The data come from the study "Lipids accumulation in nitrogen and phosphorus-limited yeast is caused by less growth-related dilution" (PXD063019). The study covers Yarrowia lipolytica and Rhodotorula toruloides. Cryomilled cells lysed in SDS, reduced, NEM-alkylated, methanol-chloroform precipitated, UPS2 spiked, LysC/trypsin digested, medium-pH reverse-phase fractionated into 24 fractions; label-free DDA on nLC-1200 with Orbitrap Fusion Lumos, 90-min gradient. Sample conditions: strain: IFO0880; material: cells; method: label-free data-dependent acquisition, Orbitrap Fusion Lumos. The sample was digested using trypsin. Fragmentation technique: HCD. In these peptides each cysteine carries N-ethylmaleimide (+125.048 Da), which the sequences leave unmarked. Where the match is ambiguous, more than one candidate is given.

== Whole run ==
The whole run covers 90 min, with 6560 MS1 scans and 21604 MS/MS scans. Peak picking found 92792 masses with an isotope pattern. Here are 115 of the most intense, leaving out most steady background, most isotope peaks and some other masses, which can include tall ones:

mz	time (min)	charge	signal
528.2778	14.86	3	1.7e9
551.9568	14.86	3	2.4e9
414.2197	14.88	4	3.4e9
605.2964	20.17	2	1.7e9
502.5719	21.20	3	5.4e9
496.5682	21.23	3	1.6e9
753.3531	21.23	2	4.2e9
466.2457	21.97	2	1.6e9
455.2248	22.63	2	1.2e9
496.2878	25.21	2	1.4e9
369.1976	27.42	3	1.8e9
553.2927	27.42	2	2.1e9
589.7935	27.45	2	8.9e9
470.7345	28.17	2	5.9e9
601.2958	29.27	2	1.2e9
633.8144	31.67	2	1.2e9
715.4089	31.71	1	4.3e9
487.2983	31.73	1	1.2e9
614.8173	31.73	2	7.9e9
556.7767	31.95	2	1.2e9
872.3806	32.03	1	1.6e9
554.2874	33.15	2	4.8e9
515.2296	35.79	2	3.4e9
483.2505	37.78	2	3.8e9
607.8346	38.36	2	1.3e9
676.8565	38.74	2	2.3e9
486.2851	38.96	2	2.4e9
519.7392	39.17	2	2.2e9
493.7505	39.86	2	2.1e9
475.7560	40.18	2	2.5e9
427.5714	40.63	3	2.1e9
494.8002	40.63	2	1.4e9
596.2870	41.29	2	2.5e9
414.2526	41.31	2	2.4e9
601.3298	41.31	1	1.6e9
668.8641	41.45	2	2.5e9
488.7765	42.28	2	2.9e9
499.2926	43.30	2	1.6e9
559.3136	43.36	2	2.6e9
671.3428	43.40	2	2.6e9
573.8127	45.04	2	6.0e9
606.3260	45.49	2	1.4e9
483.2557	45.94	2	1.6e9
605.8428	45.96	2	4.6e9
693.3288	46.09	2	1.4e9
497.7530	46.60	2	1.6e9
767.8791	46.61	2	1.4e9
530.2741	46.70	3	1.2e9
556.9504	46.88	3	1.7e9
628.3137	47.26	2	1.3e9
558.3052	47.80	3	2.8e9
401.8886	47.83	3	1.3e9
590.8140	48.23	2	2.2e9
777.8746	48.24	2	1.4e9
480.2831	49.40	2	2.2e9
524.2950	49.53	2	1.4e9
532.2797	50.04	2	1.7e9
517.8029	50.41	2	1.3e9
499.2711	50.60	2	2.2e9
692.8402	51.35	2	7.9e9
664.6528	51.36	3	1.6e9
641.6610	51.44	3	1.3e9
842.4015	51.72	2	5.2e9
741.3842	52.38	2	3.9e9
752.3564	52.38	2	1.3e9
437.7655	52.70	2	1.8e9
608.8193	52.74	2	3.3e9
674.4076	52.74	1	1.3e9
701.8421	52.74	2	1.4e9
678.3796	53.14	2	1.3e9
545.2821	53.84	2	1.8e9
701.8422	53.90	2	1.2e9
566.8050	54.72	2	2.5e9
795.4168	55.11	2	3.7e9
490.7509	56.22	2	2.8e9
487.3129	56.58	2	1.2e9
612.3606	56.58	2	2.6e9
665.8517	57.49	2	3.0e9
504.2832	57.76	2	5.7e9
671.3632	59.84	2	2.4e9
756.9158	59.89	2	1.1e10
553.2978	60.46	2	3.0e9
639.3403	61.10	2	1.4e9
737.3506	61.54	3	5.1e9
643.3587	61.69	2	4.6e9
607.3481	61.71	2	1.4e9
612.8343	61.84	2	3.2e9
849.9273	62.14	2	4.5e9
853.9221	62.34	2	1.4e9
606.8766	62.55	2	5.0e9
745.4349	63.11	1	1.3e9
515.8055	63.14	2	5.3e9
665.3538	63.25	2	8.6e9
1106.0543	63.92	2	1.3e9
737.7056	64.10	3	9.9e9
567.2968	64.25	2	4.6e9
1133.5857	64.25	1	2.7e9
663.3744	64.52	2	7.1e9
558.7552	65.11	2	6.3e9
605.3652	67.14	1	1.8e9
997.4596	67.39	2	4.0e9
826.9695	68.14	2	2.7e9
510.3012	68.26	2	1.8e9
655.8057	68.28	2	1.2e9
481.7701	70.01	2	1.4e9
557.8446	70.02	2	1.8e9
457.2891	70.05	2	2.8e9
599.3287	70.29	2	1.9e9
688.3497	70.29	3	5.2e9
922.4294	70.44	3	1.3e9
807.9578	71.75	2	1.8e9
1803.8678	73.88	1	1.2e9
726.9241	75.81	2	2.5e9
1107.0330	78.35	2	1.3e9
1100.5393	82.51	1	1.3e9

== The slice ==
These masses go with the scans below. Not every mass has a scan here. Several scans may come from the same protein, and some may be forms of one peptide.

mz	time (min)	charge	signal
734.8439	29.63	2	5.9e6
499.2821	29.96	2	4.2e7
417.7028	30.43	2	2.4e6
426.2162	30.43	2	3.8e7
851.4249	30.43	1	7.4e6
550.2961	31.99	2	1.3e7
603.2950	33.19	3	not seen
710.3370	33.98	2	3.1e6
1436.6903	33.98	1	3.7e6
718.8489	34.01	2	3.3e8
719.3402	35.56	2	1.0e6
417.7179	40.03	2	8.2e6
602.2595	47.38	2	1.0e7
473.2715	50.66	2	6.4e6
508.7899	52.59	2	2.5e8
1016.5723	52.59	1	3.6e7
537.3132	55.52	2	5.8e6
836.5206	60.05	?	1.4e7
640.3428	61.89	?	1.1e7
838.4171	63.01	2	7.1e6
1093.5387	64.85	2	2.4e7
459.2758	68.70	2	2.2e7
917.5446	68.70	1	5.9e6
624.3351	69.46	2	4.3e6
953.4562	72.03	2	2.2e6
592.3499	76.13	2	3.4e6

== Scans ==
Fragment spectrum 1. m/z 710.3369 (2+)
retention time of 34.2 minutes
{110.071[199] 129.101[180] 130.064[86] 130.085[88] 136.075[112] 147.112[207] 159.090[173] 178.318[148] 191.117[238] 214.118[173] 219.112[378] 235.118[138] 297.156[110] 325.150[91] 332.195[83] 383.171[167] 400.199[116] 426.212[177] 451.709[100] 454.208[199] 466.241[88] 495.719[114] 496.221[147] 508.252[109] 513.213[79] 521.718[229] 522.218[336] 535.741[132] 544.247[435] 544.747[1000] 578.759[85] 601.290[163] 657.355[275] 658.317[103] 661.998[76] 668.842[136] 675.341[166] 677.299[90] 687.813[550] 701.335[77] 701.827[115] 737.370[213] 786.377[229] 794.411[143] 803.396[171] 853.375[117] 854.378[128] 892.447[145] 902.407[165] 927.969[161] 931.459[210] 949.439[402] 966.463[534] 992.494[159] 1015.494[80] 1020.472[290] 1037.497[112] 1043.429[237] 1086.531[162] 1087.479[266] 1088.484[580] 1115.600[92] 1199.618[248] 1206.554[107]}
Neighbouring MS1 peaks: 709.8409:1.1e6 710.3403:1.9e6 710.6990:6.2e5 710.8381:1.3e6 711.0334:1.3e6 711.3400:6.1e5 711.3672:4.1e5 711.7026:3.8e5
Candidates: unknown

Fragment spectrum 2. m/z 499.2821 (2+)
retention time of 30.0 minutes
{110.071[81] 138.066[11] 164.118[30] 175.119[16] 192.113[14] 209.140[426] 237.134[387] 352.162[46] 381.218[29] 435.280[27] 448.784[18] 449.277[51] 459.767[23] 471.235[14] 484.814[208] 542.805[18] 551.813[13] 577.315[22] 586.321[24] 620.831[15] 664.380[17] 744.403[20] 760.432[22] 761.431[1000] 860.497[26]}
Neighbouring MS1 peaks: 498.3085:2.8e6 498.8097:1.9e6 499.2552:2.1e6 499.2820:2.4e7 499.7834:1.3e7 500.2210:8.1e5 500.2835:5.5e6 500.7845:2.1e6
Candidates:
- HVPGVYAVR | 99%
Protein: Transcription elongation factor SPT4 (RHTO0S_08e02124g, A0A061B6I8)
Peak assignments: 175.119: y1, 664.380: y6, 761.431: y7, 381.218: y7++, 860.497: y8, 237.134: b2, 744.403: y7-NH3, 209.140: a2, 110.071: H immonium

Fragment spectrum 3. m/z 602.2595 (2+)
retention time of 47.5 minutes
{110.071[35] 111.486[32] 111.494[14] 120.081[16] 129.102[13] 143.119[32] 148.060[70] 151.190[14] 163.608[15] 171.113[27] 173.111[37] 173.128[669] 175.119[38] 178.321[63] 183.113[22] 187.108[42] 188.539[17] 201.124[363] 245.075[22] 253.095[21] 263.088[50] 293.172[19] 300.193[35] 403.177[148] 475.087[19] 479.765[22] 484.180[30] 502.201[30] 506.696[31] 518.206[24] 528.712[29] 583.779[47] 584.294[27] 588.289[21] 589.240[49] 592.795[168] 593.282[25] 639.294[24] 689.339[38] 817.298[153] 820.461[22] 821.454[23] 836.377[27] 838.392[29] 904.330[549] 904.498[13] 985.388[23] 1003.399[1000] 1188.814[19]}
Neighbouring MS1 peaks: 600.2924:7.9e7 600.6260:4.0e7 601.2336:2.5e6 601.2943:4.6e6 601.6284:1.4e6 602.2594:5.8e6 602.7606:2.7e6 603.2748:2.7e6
Candidates:
- TVVSCADCR | 99%
Protein: Phosphatidylserine decarboxylase proenzyme 2 (PSD2, A0A2S9ZWU2)
Peak assignments: 175.119: y1, 403.177: y2, 518.206: y3, 589.240: y4, 817.298: y5, 904.330: y6, 1003.399: y7, 502.201: y7++, 201.124: b2, 300.193: b3, 985.388: y7-H2O, 183.113: b2-H2O, 173.128: a2, 187.108: internal VS

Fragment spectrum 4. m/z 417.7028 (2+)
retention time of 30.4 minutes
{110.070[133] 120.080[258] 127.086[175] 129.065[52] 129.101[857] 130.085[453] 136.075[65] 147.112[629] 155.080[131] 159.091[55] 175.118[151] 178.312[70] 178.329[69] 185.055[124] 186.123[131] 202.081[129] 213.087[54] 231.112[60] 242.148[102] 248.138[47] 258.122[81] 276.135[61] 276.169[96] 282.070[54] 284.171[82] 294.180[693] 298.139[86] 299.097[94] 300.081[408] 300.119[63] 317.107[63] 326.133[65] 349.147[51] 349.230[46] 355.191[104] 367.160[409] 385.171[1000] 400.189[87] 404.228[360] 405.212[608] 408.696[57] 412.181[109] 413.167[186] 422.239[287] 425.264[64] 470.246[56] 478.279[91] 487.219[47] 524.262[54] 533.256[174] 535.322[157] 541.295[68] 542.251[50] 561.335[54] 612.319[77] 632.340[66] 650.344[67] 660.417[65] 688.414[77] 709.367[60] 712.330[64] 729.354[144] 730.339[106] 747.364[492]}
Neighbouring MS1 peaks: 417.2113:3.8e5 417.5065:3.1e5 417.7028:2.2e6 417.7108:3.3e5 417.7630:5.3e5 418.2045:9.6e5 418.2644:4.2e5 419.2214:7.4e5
Candidates:
- SN(-17.03)DLQFK | 75%
Protein: Cytoplasm protein (Rt10032_c15g5565, A0A511KMF0), if the peptide is right
Peak assignments: 147.112: y1, 294.180: y2, 422.239: y3, 535.322: y4, 650.344: y5, 747.364: y6, 185.055: b2, 300.081: b3, 413.167: b4, 129.101: y1-H2O, 130.085: y1-NH3, 276.169: y2-H2O, 404.228: y3-H2O, 405.212: y3-NH3, 632.340: y5-H2O, 729.354: y6-H2O, 730.339: y6-NH3, 282.070: b3-H2O, 385.171: a4, 408.696: parent-H2O++, 242.148: internal LQ, 248.138: internal QF-CO, 276.135: internal QF, 326.133: internal N(-17.03)DL, 120.080: F immonium

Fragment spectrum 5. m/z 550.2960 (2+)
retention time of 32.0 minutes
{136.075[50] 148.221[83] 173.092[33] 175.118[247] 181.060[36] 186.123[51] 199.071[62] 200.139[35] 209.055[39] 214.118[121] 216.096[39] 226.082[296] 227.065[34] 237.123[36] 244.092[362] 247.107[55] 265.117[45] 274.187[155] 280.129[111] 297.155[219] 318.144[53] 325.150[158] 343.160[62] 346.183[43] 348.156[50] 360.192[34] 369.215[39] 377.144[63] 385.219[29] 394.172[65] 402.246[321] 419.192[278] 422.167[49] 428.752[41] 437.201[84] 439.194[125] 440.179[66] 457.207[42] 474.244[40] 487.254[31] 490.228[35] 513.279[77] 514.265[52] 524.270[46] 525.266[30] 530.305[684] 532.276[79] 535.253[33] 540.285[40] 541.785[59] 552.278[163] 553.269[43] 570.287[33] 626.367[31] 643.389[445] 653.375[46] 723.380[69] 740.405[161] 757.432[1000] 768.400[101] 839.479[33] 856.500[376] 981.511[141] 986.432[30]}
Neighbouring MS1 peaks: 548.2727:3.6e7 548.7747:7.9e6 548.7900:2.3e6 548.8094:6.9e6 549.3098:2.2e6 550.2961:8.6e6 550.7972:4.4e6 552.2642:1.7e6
Candidates:
- ENVNLQQVR | 99%
Protein: Cytoplasm protein (Rt10032_c15g5565, A0A511KMF0)
Peak assignments: 175.118: y1, 274.187: y2, 402.246: y3, 530.305: y4, 643.389: y5, 757.432: y6, 856.500: y7, 428.752: y7++, 244.092: b2, 343.160: b3, 457.207: b4, 570.287: b5, 385.219: y3-NH3, 513.279: y4-NH3, 626.367: y5-NH3, 740.405: y6-NH3, 839.479: y7-NH3, 226.082: b2-H2O, 227.065: b2-NH3, 325.150: b3-H2O, 439.194: b4-H2O, 440.179: b4-NH3, 552.278: b5-H2O, 216.096: a2, 541.785: parent-NH3++, 186.123: internal NV-CO, 214.118: internal NV

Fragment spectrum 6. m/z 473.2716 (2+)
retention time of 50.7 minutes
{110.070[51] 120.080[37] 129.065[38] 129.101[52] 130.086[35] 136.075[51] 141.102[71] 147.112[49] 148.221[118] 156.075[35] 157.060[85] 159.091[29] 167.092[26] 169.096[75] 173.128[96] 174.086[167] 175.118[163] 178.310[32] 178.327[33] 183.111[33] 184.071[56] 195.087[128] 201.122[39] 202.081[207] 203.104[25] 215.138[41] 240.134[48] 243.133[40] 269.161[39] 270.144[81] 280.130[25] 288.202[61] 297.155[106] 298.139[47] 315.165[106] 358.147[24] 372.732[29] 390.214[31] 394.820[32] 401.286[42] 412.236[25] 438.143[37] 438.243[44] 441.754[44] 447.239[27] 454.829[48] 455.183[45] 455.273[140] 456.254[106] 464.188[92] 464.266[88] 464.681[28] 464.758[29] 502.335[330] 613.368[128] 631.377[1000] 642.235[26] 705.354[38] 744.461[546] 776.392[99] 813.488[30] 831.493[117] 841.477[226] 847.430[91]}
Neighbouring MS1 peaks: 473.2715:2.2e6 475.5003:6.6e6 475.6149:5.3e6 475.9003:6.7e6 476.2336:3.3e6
Candidates:
- NSIETLIR | 99%
Protein: Phosphatidylserine decarboxylase proenzyme 2 (PSD2, A0A2S9ZWU2)
Peak assignments: 175.118: y1, 288.202: y2, 401.286: y3, 502.335: y4, 631.377: y5, 744.461: y6, 372.732: y6++, 831.493: y7, 202.081: b2, 315.165: b3, 613.368: y5-H2O, 813.488: y7-H2O, 184.071: b2-H2O, 297.155: b3-H2O, 298.139: b3-NH3, 174.086: a2, 464.266: parent-H2O++, 464.758: parent-NH3++, 173.128: internal SI-CO, 183.111: internal SI-H2O, 201.122: internal SI, 215.138: internal TL, 243.133: internal IE

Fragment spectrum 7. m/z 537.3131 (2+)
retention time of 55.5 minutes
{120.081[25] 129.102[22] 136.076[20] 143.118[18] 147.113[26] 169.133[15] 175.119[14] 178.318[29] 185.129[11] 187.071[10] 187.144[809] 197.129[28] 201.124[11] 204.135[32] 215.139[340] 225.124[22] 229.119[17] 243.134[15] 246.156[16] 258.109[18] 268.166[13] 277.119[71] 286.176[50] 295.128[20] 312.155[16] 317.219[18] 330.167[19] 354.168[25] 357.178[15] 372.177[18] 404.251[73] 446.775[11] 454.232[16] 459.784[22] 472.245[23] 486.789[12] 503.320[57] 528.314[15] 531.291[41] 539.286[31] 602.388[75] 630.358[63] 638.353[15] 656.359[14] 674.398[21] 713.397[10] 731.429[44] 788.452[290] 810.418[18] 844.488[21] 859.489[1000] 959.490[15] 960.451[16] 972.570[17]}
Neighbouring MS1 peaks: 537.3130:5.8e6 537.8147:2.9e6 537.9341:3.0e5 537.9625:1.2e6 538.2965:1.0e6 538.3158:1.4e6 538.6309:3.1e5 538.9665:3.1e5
Candidates:
- TLAGEVVSLGK | 99%
Protein: BY PROTMAP: gi|342321288|gb|EGU13222.1| zinc metalloprotease [Rhodotorula glutinis ATCC 204091] (FGENESH: predicted gene_9.365, A0A0K3CJR0)
Peak assignments: 147.113: y1, 204.135: y2, 317.219: y3, 404.251: y4, 503.320: y5, 602.388: y6, 731.429: y7, 788.452: y8, 859.489: y9, 972.570: y10, 486.789: y10++, 215.139: b2, 286.176: b3, 472.245: b5, 129.102: y1-H2O, 197.129: b2-H2O, 268.166: b3-H2O, 454.232: b5-H2O, 187.144: a2, 528.314: parent-H2O++, 185.129: internal LA, 187.071: internal GE, 201.124: internal SL, 229.119: internal EV, 258.109: internal AGE, 357.178: internal AGEV

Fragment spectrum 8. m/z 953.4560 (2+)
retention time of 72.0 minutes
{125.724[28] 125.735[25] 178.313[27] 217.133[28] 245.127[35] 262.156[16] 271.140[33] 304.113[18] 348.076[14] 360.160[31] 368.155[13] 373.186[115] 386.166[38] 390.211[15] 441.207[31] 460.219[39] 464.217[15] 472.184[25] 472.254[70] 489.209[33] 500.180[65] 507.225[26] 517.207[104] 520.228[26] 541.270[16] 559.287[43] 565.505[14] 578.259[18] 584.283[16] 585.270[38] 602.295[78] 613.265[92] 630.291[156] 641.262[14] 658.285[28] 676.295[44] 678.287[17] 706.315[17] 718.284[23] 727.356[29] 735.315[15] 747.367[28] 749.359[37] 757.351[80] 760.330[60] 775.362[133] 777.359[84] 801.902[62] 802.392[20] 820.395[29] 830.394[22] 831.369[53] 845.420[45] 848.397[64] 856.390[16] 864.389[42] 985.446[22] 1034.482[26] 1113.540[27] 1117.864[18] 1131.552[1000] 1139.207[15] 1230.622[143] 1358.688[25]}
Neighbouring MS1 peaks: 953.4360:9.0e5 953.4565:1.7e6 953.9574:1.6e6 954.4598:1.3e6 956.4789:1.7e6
Candidates:
- SESPFQVPGLSSAVDEEK | 99%
Protein: Proteophosphoglycan ppg4 (FGENESH: predicted gene_3.135, A0A0K3CAE1)
Peak assignments: 520.228: y4, 777.359: y7, 864.389: y8, 1034.482: y10, 1131.552: y11, 1230.622: y12, 1358.688: y13, 801.902: y15++, 845.420: y16++, 304.113: b3, 676.295: b6, 775.362: b7, 760.330: y7-NH3, 1113.540: y11-H2O, 658.285: b6-H2O, 757.351: b7-H2O, 747.367: a7, 217.133: internal PF-CO, 245.127: internal PF, 373.186: internal PFQ, 460.219: internal SPFQ, 472.254: internal PFQV

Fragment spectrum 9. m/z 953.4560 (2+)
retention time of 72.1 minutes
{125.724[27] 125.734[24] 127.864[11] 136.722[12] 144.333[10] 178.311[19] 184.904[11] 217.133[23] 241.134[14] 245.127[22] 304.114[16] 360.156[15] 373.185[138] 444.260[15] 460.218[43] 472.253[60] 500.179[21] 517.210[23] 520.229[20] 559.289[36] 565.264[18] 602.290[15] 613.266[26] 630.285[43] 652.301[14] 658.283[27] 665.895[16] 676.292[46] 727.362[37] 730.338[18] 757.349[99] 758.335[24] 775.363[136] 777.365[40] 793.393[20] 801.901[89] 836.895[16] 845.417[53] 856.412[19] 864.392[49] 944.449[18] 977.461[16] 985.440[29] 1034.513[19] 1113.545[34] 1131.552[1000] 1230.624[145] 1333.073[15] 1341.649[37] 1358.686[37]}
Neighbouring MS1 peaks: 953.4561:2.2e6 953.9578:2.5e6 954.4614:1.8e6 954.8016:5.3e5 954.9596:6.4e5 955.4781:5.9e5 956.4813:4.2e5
Same precursor as scan 8 and at about the same time. Recurring here: that scan's y4, y7, y8, y11, y12, y13, y15++ and y16++.
Candidates:
- SESPFQVPGLSSAVDEEK | 99%
Protein: Proteophosphoglycan ppg4 (FGENESH: predicted gene_3.135, A0A0K3CAE1)
Peak assignments: 520.229: y4, 777.365: y7, 864.392: y8, 977.461: y9, 1034.513: y10, 1131.552: y11, 1230.624: y12, 1358.686: y13, 801.901: y15++, 845.417: y16++, 304.114: b3, 676.292: b6, 775.363: b7, 1113.545: y11-H2O, 1341.649: y13-NH3, 793.393: y15-NH3++, 836.895: y16-NH3++, 658.283: b6-H2O, 757.349: b7-H2O, 758.335: b7-NH3, 944.449: parent-H2O++, 217.133: internal PF-CO, 245.127: internal PF, 373.185: internal PFQ, 460.218: internal SPFQ, 472.253: internal PFQV

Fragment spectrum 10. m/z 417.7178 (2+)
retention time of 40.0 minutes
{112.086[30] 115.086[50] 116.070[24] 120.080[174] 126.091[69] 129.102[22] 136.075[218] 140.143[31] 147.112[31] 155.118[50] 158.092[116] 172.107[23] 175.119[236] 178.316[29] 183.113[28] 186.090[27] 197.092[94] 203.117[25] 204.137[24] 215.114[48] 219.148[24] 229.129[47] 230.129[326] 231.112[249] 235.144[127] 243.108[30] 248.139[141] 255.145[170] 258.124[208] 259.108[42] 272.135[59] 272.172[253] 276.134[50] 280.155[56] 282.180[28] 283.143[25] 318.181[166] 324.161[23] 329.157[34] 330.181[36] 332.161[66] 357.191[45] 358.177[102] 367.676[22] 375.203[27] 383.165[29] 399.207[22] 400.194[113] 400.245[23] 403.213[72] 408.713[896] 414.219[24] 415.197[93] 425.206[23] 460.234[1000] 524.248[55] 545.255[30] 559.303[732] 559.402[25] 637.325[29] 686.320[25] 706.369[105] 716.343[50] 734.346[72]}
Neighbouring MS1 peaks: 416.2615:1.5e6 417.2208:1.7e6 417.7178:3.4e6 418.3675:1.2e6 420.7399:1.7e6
Candidates:
- QFVGMPR | 99%
Protein: Cytoplasm protein (Rt10032_c15g5565, A0A511KMF0)
Peak assignments: 175.119: y1, 272.172: y2, 403.213: y3, 460.234: y4, 559.303: y5, 280.155: y5++, 706.369: y6, 276.134: b2, 375.203: b3, 158.092: y1-NH3, 255.145: y2-NH3, 258.124: b2-H2O, 259.108: b2-NH3, 357.191: b3-H2O, 358.177: b3-NH3, 415.197: b4-NH3, 545.255: b5-H2O, 248.139: a2, 408.713: parent-H2O++, 112.086: R-NH3 immonium, 120.080: F immonium

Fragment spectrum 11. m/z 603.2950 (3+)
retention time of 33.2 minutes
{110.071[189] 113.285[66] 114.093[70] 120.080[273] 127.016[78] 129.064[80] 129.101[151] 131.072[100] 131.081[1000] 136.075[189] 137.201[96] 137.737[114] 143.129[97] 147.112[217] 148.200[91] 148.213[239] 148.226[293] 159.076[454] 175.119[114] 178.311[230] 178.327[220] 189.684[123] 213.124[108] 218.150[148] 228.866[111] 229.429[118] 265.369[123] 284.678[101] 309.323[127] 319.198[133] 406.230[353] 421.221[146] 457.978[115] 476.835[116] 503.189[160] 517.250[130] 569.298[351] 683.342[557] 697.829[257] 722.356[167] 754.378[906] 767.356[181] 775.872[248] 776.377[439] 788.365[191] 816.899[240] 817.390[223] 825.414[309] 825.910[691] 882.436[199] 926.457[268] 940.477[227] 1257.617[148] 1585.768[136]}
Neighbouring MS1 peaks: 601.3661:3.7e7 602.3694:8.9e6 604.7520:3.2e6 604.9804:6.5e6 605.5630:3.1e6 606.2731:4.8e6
Candidates:
- SAVGVHGNFGQANYSTAK | 99%
Protein: Putative multifunctional beta-oxidation protein (AAT19DRAFT_11362, A0A2S9ZWJ2)
Peak assignments: 147.112: y1, 218.150: y2, 319.198: y3, 406.230: y4, 569.298: y5, 683.342: y6, 754.378: y7, 882.436: y8, 697.829: y13++, 775.872: y15++, 825.414: y16++, 159.076: b2, 722.356: b8, 926.457: b10, 129.101: y1-H2O, 767.356: y15-NH3++, 816.899: y16-NH3++, 131.081: a2, 110.071: H immonium, 120.080: F immonium, 136.075: Y immonium, 776.377: y15++ isotope

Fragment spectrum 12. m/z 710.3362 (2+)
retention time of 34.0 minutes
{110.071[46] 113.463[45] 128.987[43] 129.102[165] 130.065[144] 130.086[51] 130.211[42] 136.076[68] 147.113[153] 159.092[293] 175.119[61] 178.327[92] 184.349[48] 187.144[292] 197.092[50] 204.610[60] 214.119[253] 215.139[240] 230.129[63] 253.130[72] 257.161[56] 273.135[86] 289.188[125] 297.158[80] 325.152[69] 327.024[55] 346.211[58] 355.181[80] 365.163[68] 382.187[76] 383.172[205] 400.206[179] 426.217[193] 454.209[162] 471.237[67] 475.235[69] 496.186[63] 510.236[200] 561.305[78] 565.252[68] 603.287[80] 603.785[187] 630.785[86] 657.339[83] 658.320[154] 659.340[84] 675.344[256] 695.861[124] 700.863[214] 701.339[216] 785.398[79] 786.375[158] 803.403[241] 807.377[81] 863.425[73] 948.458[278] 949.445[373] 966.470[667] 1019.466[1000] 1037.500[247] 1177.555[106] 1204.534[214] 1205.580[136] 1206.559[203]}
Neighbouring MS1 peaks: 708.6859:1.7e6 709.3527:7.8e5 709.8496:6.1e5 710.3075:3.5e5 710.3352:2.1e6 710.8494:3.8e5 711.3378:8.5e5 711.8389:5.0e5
Candidates: no peptide assigned

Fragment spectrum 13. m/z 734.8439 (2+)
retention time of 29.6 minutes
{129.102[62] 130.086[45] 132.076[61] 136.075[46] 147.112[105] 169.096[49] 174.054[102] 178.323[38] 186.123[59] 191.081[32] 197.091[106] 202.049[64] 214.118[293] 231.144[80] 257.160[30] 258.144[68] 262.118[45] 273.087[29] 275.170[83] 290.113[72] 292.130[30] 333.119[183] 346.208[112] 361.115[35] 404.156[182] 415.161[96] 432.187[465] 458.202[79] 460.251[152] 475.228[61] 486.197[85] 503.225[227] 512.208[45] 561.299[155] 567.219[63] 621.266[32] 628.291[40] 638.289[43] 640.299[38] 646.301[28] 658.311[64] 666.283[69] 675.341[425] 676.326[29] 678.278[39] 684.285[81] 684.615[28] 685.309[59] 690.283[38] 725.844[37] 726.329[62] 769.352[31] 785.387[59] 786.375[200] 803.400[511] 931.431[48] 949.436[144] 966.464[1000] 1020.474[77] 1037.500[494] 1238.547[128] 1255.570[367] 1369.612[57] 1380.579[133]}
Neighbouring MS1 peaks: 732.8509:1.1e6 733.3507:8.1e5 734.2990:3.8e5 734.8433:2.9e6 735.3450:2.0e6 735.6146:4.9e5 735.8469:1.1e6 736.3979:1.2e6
Candidates:
- VNW(+31.99)AYQNTNAQK | 90%
Protein: BY PROTMAP: gi|472581238|gb|EMS18982.1| polyadenylate-binding protein [Rhodosporidium toruloides NP11] gi|647399965|emb|CDR44981.1| RHTO0S10e03862g1_1 [Rhodosporidium toruloides] (FGENESH: predicted gene_6.245, A0A0K3CFW4)
Peak assignments: 147.112: y1, 275.170: y2, 346.208: y3, 460.251: y4, 561.299: y5, 675.341: y6, 803.400: y7, 966.464: y8, 1037.500: y9, 1255.570: y10, 628.291: y10++, 1369.612: y11, 685.309: y11++, 214.118: b2, 432.187: b3, 503.225: b4, 666.283: b5, 129.102: y1-H2O, 130.086: y1-NH3, 257.160: y2-H2O, 258.144: y2-NH3, 658.311: y6-NH3, 785.387: y7-H2O, 786.375: y7-NH3, 949.436: y8-NH3, 1020.474: y9-NH3, 1238.547: y10-NH3, 197.091: b2-NH3, 415.161: b3-NH3, 486.197: b4-NH3, 186.123: a2, 475.228: a4, 638.289: a5, 725.844: parent-H2O++, 726.329: parent-NH3++, 262.118: internal W(+31.99)A-CO, 290.113: internal W(+31.99)A, 292.130: internal YQ, 333.119: internal NW(+31.99), 404.156: internal NW(+31.99)A, 458.202: internal QNTN, 567.219: internal NW(+31.99)AY, 136.075: Y immonium

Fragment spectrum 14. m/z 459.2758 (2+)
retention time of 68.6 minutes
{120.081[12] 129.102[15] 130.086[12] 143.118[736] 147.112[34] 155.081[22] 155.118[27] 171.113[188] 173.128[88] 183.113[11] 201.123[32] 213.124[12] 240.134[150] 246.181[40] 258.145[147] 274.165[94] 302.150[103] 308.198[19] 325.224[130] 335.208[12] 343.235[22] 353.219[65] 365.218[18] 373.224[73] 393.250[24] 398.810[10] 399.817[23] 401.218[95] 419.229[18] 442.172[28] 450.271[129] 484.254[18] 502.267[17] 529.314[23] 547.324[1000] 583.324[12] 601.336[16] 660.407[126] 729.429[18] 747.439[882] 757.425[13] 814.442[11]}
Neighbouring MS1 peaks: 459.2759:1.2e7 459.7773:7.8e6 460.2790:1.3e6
Candidates:
- GLSLPGFVK | 99%
Protein: Phosphatidylserine decarboxylase proenzyme 2 (PSD2, A0A2S9ZWU2)
Peak assignments: 147.112: y1, 246.181: y2, 393.250: y3, 450.271: y4, 547.324: y5, 274.165: y5++, 660.407: y6, 747.439: y7, 171.113: b2, 258.145: b3, 129.102: y1-H2O, 130.086: y1-NH3, 729.429: y7-H2O, 365.218: y7-H2O++, 240.134: b3-H2O, 353.219: b4-H2O, 143.118: a2, 155.081: internal PG, 173.128: internal LS-CO, 183.113: internal LS-H2O, 201.123: internal LS, 302.150: internal PGF, 401.218: internal PGFV, 120.081: F immonium

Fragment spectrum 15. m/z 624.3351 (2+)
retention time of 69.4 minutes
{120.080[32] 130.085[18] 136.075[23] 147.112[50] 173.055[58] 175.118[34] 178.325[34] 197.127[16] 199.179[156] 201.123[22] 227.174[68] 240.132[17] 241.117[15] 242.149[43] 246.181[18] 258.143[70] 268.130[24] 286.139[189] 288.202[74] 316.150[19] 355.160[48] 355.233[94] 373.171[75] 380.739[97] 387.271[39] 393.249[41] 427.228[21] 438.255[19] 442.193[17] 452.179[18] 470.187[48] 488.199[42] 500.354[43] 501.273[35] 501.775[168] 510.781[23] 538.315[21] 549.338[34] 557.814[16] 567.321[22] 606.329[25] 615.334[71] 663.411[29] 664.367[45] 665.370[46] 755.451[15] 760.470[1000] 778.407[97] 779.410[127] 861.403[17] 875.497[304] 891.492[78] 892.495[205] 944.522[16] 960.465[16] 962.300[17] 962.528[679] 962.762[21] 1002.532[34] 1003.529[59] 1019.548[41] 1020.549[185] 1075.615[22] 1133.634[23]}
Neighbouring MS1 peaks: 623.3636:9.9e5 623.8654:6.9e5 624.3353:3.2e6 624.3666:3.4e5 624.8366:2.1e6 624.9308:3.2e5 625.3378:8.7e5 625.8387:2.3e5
Candidates:
- N(+0.98)GLSDPYLVIR | 98%
Protein: Phosphatidylserine decarboxylase proenzyme 2 (PSD2, A0A2S9ZWU2)
Peak assignments: 175.118: y1, 288.202: y2, 387.271: y3, 500.354: y4, 663.411: y5, 760.470: y6, 380.739: y6++, 875.497: y7, 438.255: y7++, 962.528: y8, 1075.615: y9, 538.315: y9++, 173.055: b2, 286.139: b3, 373.171: b4, 488.199: b5, 861.403: b8, 960.465: b9, 944.522: y8-H2O, 557.814: y10-H2O++, 268.130: b3-H2O, 355.160: b4-H2O, 470.187: b5-H2O, 258.143: a3, 615.334: parent-H2O++, 201.123: internal LS, 316.150: internal LSD, 136.075: Y immonium

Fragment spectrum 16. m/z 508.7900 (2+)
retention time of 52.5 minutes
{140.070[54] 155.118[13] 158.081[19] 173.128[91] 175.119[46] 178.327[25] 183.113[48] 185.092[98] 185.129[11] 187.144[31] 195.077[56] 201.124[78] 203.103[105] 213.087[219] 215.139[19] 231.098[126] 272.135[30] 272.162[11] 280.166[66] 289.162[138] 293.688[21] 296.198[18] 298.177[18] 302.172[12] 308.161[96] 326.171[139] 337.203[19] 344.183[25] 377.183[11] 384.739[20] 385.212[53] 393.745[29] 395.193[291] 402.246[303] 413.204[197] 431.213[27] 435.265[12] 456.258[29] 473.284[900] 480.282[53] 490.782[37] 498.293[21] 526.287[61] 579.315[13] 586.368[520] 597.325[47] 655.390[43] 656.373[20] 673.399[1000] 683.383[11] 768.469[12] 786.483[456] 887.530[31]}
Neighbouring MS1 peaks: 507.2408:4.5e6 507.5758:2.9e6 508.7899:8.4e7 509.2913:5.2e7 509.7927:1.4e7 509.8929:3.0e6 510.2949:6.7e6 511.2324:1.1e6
Candidates:
- ETLSLALNR | 99%
Protein: Cytoplasm protein (Rt10032_c15g5565, A0A511KMF0)
Peak assignments: 175.119: y1, 289.162: y2, 402.246: y3, 473.284: y4, 586.368: y5, 293.688: y5++, 673.399: y6, 337.203: y6++, 786.483: y7, 393.745: y7++, 887.530: y8, 231.098: b2, 344.183: b3, 431.213: b4, 272.135: y2-NH3, 456.258: y4-NH3, 655.390: y6-H2O, 656.373: y6-NH3, 768.469: y7-H2O, 384.739: y7-H2O++, 435.265: y8-H2O++, 213.087: b2-H2O, 326.171: b3-H2O, 413.204: b4-H2O, 526.287: b5-H2O, 597.325: b6-H2O, 203.103: a2, 173.128: internal LS-CO, 183.113: internal LS-H2O, 185.129: internal LA, 187.144: internal TL-CO, 201.124: internal LS, 215.139: internal TL, 272.162: internal SLA, 302.172: internal TLS

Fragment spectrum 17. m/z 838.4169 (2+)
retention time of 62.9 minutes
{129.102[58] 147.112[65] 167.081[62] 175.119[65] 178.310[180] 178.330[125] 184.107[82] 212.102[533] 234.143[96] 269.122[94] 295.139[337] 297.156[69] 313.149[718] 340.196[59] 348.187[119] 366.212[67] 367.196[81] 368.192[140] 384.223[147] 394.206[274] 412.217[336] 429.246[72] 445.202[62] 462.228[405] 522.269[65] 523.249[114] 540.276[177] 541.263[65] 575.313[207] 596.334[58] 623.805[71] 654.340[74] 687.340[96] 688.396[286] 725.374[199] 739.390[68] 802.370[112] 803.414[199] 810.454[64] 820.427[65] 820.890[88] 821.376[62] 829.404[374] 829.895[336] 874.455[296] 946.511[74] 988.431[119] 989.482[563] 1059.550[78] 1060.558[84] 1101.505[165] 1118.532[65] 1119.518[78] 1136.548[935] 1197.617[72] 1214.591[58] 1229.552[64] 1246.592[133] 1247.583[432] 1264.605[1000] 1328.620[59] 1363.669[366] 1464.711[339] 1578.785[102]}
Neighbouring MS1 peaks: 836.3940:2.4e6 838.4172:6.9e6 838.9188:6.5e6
Candidates:
- PNTVQFDADLLNNSK | 99%
Protein: Phosphatidylserine decarboxylase proenzyme 2 (PSD2, A0A2S9ZWU2)
Peak assignments: 147.112: y1, 234.143: y2, 348.187: y3, 462.228: y4, 575.313: y5, 688.396: y6, 803.414: y7, 874.455: y8, 989.482: y9, 1136.548: y10, 1264.605: y11, 1363.669: y12, 1464.711: y13, 1578.785: y14, 212.102: b2, 313.149: b3, 412.217: b4, 540.276: b5, 687.340: b6, 802.370: b7, 988.431: b9, 1101.505: b10, 1214.591: b11, 1328.620: b12, 129.102: y1-H2O, 445.202: y4-NH3, 1118.532: y10-H2O, 1119.518: y10-NH3, 1246.592: y11-H2O, 1247.583: y11-NH3, 623.805: y11-H2O++, 295.139: b3-H2O, 394.206: b4-H2O, 522.269: b5-H2O, 523.249: b5-NH3, 184.107: a2, 384.223: a4, 829.404: parent-H2O++, 829.895: parent-NH3++

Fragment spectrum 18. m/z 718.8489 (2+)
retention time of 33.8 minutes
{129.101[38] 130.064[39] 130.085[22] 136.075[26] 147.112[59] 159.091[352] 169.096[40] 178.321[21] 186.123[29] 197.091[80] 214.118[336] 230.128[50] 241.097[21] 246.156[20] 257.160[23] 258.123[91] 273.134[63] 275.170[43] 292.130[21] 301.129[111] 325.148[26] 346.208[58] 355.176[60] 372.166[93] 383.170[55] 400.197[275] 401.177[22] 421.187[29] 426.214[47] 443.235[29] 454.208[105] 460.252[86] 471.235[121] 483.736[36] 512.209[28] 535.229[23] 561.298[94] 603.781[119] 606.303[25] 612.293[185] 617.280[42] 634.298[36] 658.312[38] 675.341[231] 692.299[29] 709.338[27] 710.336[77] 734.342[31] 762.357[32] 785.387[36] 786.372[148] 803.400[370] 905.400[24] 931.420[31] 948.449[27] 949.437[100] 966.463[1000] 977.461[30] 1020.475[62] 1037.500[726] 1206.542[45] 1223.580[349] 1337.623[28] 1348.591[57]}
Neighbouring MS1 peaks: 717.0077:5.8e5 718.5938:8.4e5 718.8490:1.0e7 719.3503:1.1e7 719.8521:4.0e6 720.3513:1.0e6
Compared with scan 13, this peptide measures about 31.99 Da lighter. Shared peaks include scan 13's y2, y3, y4, y5, y6, y7, y8 and y9. Moved by the same mass, divided by the ion's charge: scan 13's b3 to 400.197, b4 to 471.235, b5 to 634.298, y10 to 1223.580, y10++ to 612.293.
Candidates:
- VNWAYQNTNAQK | 99%
Protein: BY PROTMAP: gi|472581238|gb|EMS18982.1| polyadenylate-binding protein [Rhodosporidium toruloides NP11] gi|647399965|emb|CDR44981.1| RHTO0S10e03862g1_1 [Rhodosporidium toruloides] (FGENESH: predicted gene_6.245, A0A0K3CFW4)
Peak assignments: 147.112: y1, 275.170: y2, 346.208: y3, 460.252: y4, 561.298: y5, 675.341: y6, 803.400: y7, 966.463: y8, 483.736: y8++, 1037.500: y9, 1223.580: y10, 612.293: y10++, 1337.623: y11, 214.118: b2, 400.197: b3, 471.235: b4, 634.298: b5, 762.357: b6, 129.101: y1-H2O, 130.085: y1-NH3, 257.160: y2-H2O, 658.312: y6-NH3, 785.387: y7-H2O, 786.372: y7-NH3, 948.449: y8-H2O, 949.437: y8-NH3, 1020.475: y9-NH3, 1206.542: y10-NH3, 603.781: y10-NH3++, 197.091: b2-NH3, 383.170: b3-NH3, 454.208: b4-NH3, 186.123: a2, 606.303: a5, 710.336: parent-NH3++, 230.128: internal WA-CO, 258.123: internal WA, 273.134: internal NW-CO, 292.130: internal YQ, 301.129: internal NW, 372.166: internal NWA, 401.177: internal NTNA, 421.187: internal WAY, 535.229: internal NWAY, 136.075: Y immonium, 159.091: W immonium

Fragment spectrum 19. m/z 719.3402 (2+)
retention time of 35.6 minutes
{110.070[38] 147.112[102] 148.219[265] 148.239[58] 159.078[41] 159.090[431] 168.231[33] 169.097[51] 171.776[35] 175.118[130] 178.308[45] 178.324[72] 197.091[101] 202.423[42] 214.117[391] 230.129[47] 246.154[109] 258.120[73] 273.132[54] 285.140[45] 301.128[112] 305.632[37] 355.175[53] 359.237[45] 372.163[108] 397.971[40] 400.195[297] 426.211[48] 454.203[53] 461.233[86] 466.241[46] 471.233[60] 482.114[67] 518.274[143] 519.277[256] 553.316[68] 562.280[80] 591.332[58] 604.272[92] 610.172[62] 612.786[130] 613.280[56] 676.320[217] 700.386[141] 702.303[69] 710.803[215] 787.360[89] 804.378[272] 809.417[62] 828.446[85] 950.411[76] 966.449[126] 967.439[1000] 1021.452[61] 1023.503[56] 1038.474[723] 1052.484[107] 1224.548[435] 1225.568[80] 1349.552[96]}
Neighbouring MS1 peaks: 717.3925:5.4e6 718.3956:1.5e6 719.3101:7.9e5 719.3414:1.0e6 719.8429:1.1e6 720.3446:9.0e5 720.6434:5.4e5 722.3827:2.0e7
Candidates:
- VNWAYQNTN(+0.98)AQK | 50%
- VNWAYQNTNAQ(+0.98)K | 45%
Positional isomers that this scan does not fully resolve.
Protein: BY PROTMAP: gi|472581238|gb|EMS18982.1| polyadenylate-binding protein [Rhodosporidium toruloides NP11] gi|647399965|emb|CDR44981.1| RHTO0S10e03862g1_1 [Rhodosporidium toruloides] (FGENESH: predicted gene_6.245, A0A0K3CFW4)
Peak assignments for the first candidate: 147.112: y1, 461.233: y4, 562.280: y5, 676.320: y6, 804.378: y7, 967.439: y8, 1038.474: y9, 1224.548: y10, 612.786: y10++, 214.117: b2, 400.195: b3, 471.233: b4, 787.360: y7-NH3, 950.411: y8-NH3, 1021.452: y9-NH3, 604.272: y10-NH3++, 197.091: b2-NH3, 454.203: b4-NH3, 230.129: internal WA-CO, 258.120: internal WA, 273.132: internal NW-CO, 301.128: internal NW, 372.163: internal NWA, 159.090: W immonium

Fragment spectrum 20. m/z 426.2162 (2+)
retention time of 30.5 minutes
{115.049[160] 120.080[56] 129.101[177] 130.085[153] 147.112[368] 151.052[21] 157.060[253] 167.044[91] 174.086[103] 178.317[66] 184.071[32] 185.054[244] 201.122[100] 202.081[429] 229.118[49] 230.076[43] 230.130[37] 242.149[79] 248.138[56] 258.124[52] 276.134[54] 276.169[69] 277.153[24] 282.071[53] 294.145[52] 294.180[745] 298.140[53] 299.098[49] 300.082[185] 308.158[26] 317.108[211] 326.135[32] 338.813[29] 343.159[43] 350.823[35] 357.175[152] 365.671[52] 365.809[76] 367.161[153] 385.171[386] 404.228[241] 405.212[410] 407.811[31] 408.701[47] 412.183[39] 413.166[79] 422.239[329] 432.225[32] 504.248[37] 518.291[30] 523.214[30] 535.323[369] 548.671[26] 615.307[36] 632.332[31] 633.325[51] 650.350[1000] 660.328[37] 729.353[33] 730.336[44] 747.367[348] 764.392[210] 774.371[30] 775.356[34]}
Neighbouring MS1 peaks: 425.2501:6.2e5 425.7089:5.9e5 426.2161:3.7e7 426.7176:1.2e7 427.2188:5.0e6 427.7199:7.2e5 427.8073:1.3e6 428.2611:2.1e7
Candidates:
- SNDLQFK | 99%
Protein: Cytoplasm protein (Rt10032_c15g5565, A0A511KMF0)
Peak assignments: 147.112: y1, 294.180: y2, 422.239: y3, 535.323: y4, 650.350: y5, 764.392: y6, 202.081: b2, 317.108: b3, 129.101: y1-H2O, 130.085: y1-NH3, 276.169: y2-H2O, 277.153: y2-NH3, 404.228: y3-H2O, 405.212: y3-NH3, 518.291: y4-NH3, 632.332: y5-H2O, 633.325: y5-NH3, 747.367: y6-NH3, 184.071: b2-H2O, 185.054: b2-NH3, 299.098: b3-H2O, 300.082: b3-NH3, 412.183: b4-H2O, 413.166: b4-NH3, 174.086: a2, 201.122: internal DL-CO, 229.118: internal DL, 230.076: internal ND, 242.149: internal LQ, 248.138: internal QF-CO, 276.134: internal QF, 343.159: internal NDL, 357.175: internal DLQ, 120.080: F immonium

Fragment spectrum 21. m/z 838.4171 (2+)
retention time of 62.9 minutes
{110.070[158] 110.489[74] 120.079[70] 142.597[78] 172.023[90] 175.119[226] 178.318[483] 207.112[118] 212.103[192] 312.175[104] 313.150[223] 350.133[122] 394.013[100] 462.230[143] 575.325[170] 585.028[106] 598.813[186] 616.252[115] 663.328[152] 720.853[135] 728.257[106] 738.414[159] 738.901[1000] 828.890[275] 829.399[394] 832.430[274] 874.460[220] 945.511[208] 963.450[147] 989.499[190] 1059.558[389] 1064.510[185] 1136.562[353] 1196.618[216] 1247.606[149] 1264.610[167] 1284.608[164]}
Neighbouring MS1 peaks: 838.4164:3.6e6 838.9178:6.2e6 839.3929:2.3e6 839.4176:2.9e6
The same precursor as scan 17 and at about the same time. The peaks in common include scan 17's b2, b3, y4, y5, y8, y9, y10 and y11.
Candidates:
- PNTVQFDADLLNNSK | 99%
Protein: Phosphatidylserine decarboxylase proenzyme 2 (PSD2, A0A2S9ZWU2)
Peak assignments: 462.230: y4, 575.325: y5, 874.460: y8, 989.499: y9, 1136.562: y10, 1264.610: y11, 212.103: b2, 313.150: b3, 1247.606: y11-NH3, 1196.618: b11-H2O, 829.399: parent-H2O++, 120.079: F immonium

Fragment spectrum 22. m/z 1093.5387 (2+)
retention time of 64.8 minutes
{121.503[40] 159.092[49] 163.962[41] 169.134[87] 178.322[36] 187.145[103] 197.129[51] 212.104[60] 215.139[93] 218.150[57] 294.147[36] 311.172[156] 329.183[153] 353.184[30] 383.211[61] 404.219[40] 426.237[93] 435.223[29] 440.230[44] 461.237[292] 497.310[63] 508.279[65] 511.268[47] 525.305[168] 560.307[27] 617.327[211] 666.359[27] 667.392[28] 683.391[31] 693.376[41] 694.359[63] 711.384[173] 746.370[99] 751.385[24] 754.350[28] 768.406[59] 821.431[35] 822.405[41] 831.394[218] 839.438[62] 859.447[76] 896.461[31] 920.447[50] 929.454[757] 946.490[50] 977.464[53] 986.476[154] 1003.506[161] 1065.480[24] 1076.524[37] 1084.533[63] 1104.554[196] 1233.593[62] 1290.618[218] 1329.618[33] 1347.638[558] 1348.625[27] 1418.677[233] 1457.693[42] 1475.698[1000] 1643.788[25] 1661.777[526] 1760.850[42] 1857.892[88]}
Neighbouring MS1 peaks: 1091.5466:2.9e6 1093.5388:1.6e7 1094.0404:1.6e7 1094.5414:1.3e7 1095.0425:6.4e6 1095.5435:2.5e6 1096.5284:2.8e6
Candidates:
- TLNPVWGAGGETGSLEGVGGEAK | 99%
Protein: Phosphatidylserine decarboxylase proenzyme 2 (PSD2, A0A2S9ZWU2)
Peak assignments: 218.150: y2, 404.219: y4, 461.237: y5, 560.307: y6, 617.327: y7, 746.370: y8, 859.447: y9, 946.490: y10, 1003.506: y11, 1104.554: y12, 1233.593: y13, 1290.618: y14, 1347.638: y15, 1418.677: y16, 1475.698: y17, 1661.777: y18, 831.394: y18++, 1760.850: y19, 1857.892: y20, 929.454: y20++, 986.476: y21++, 215.139: b2, 329.183: b3, 426.237: b4, 525.305: b5, 711.384: b6, 768.406: b7, 839.438: b8, 896.461: b9, 1329.618: y15-H2O, 1457.693: y17-H2O, 920.447: y20-H2O++, 977.464: y21-H2O++, 197.129: b2-H2O, 311.172: b3-H2O, 508.279: b5-NH3, 693.376: b6-H2O, 694.359: b6-NH3, 751.385: b7-NH3, 821.431: b8-H2O, 187.145: a2, 497.310: a5, 683.391: a6, 1084.533: parent-H2O++, 212.104: internal NP, 383.211: internal PVW, 440.230: internal PVWG, 511.268: internal PVWGA, 159.092: W immonium

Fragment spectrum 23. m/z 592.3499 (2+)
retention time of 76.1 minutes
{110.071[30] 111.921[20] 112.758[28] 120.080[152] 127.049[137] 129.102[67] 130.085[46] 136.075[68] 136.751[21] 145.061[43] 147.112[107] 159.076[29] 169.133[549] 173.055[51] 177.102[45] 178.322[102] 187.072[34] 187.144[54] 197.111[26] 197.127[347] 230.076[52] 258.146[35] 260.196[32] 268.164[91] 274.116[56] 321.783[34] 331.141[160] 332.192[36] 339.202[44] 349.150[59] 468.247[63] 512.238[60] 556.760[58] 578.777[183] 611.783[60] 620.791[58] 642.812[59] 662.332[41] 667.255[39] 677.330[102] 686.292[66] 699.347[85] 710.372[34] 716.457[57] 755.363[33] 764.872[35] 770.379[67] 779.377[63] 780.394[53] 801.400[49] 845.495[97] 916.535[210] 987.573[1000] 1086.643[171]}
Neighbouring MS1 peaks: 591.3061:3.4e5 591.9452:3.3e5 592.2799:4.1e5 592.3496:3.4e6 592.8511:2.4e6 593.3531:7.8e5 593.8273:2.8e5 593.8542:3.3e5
Candidates: no reliable match

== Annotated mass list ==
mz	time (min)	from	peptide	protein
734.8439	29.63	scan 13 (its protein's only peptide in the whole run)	VNW(+31.99)AYQNTNAQK	BY PROTMAP: gi|472581238|gb|EMS18982.1| polyadenylate-binding protein [Rhodosporidium toruloides NP11] gi|647399965|emb|CDR44981.1| RHTO0S10e03862g1_1 [Rhodosporidium toruloides] (A0A0K3CFW4) (rests on one peptide)
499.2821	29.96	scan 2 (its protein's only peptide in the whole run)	HVPGVYAVR	Transcription elongation factor SPT4 (A0A061B6I8) (rests on one peptide)
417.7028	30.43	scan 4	SN(-17.03)DLQFK (uncertain)	Cytoplasm protein (A0A511KMF0), if the peptide is right
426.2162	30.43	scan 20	SNDLQFK	Cytoplasm protein (A0A511KMF0)
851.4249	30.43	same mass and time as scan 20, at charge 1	SNDLQFK	Cytoplasm protein (A0A511KMF0)
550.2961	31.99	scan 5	ENVNLQQVR	Cytoplasm protein (A0A511KMF0)
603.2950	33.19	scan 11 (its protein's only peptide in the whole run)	SAVGVHGNFGQANYSTAK	Putative multifunctional beta-oxidation protein (A0A2S9ZWJ2) (rests on one peptide)
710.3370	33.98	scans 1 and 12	not assigned	-
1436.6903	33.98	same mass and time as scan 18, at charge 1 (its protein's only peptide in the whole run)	VNWAYQNTNAQK	BY PROTMAP: gi|472581238|gb|EMS18982.1| polyadenylate-binding protein [Rhodosporidium toruloides NP11] gi|647399965|emb|CDR44981.1| RHTO0S10e03862g1_1 [Rhodosporidium toruloides] (A0A0K3CFW4) (rests on one peptide)
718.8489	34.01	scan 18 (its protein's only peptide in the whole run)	VNWAYQNTNAQK	BY PROTMAP: gi|472581238|gb|EMS18982.1| polyadenylate-binding protein [Rhodosporidium toruloides NP11] gi|647399965|emb|CDR44981.1| RHTO0S10e03862g1_1 [Rhodosporidium toruloides] (A0A0K3CFW4) (rests on one peptide)
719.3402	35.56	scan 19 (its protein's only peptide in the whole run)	VNWAYQNTN(+0.98)AQK (site uncertain)	BY PROTMAP: gi|472581238|gb|EMS18982.1| polyadenylate-binding protein [Rhodosporidium toruloides NP11] gi|647399965|emb|CDR44981.1| RHTO0S10e03862g1_1 [Rhodosporidium toruloides] (A0A0K3CFW4) (rests on one peptide)
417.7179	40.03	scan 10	QFVGMPR	Cytoplasm protein (A0A511KMF0)
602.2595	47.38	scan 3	TVVSCADCR	PSD2
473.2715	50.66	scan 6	NSIETLIR	PSD2
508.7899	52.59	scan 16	ETLSLALNR	Cytoplasm protein (A0A511KMF0)
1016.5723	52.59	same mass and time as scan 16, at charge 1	ETLSLALNR	Cytoplasm protein (A0A511KMF0)
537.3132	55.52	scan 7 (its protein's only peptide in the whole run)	TLAGEVVSLGK	BY PROTMAP: gi|342321288|gb|EGU13222.1| zinc metalloprotease [Rhodotorula glutinis ATCC 204091] (A0A0K3CJR0) (rests on one peptide)
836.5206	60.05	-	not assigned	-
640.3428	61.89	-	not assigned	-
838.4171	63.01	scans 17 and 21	PNTVQFDADLLNNSK	PSD2
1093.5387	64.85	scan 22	TLNPVWGAGGETGSLEGVGGEAK	PSD2
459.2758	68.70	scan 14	GLSLPGFVK	PSD2
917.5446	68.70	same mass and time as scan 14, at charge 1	GLSLPGFVK	PSD2
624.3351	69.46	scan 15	N(+0.98)GLSDPYLVIR	PSD2
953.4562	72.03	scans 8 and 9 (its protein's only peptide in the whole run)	SESPFQVPGLSSAVDEEK	Proteophosphoglycan ppg4 (A0A0K3CAE1) (rests on one peptide)
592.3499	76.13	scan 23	not assigned	-

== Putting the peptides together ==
- Scans 3, 6, 14, 15, 17, 21 and 22: 6 peptides of Phosphatidylserine decarboxylase proenzyme 2 (PSD2, A0A2S9ZWU2). These scans cover residues 105-115, 129-151, 409-417, 1061-1069 and 1220-1242 of its 1253 residues.
- Scans 5, 10, 16 and 20: 4 peptides of Cytoplasm protein (Rt10032_c15g5565, A0A511KMF0). These scans cover residues 1391-1397, 1499-1507, 1685-1693 and 1733-1739 of its 1927 residues. Scan 4 may belong here too.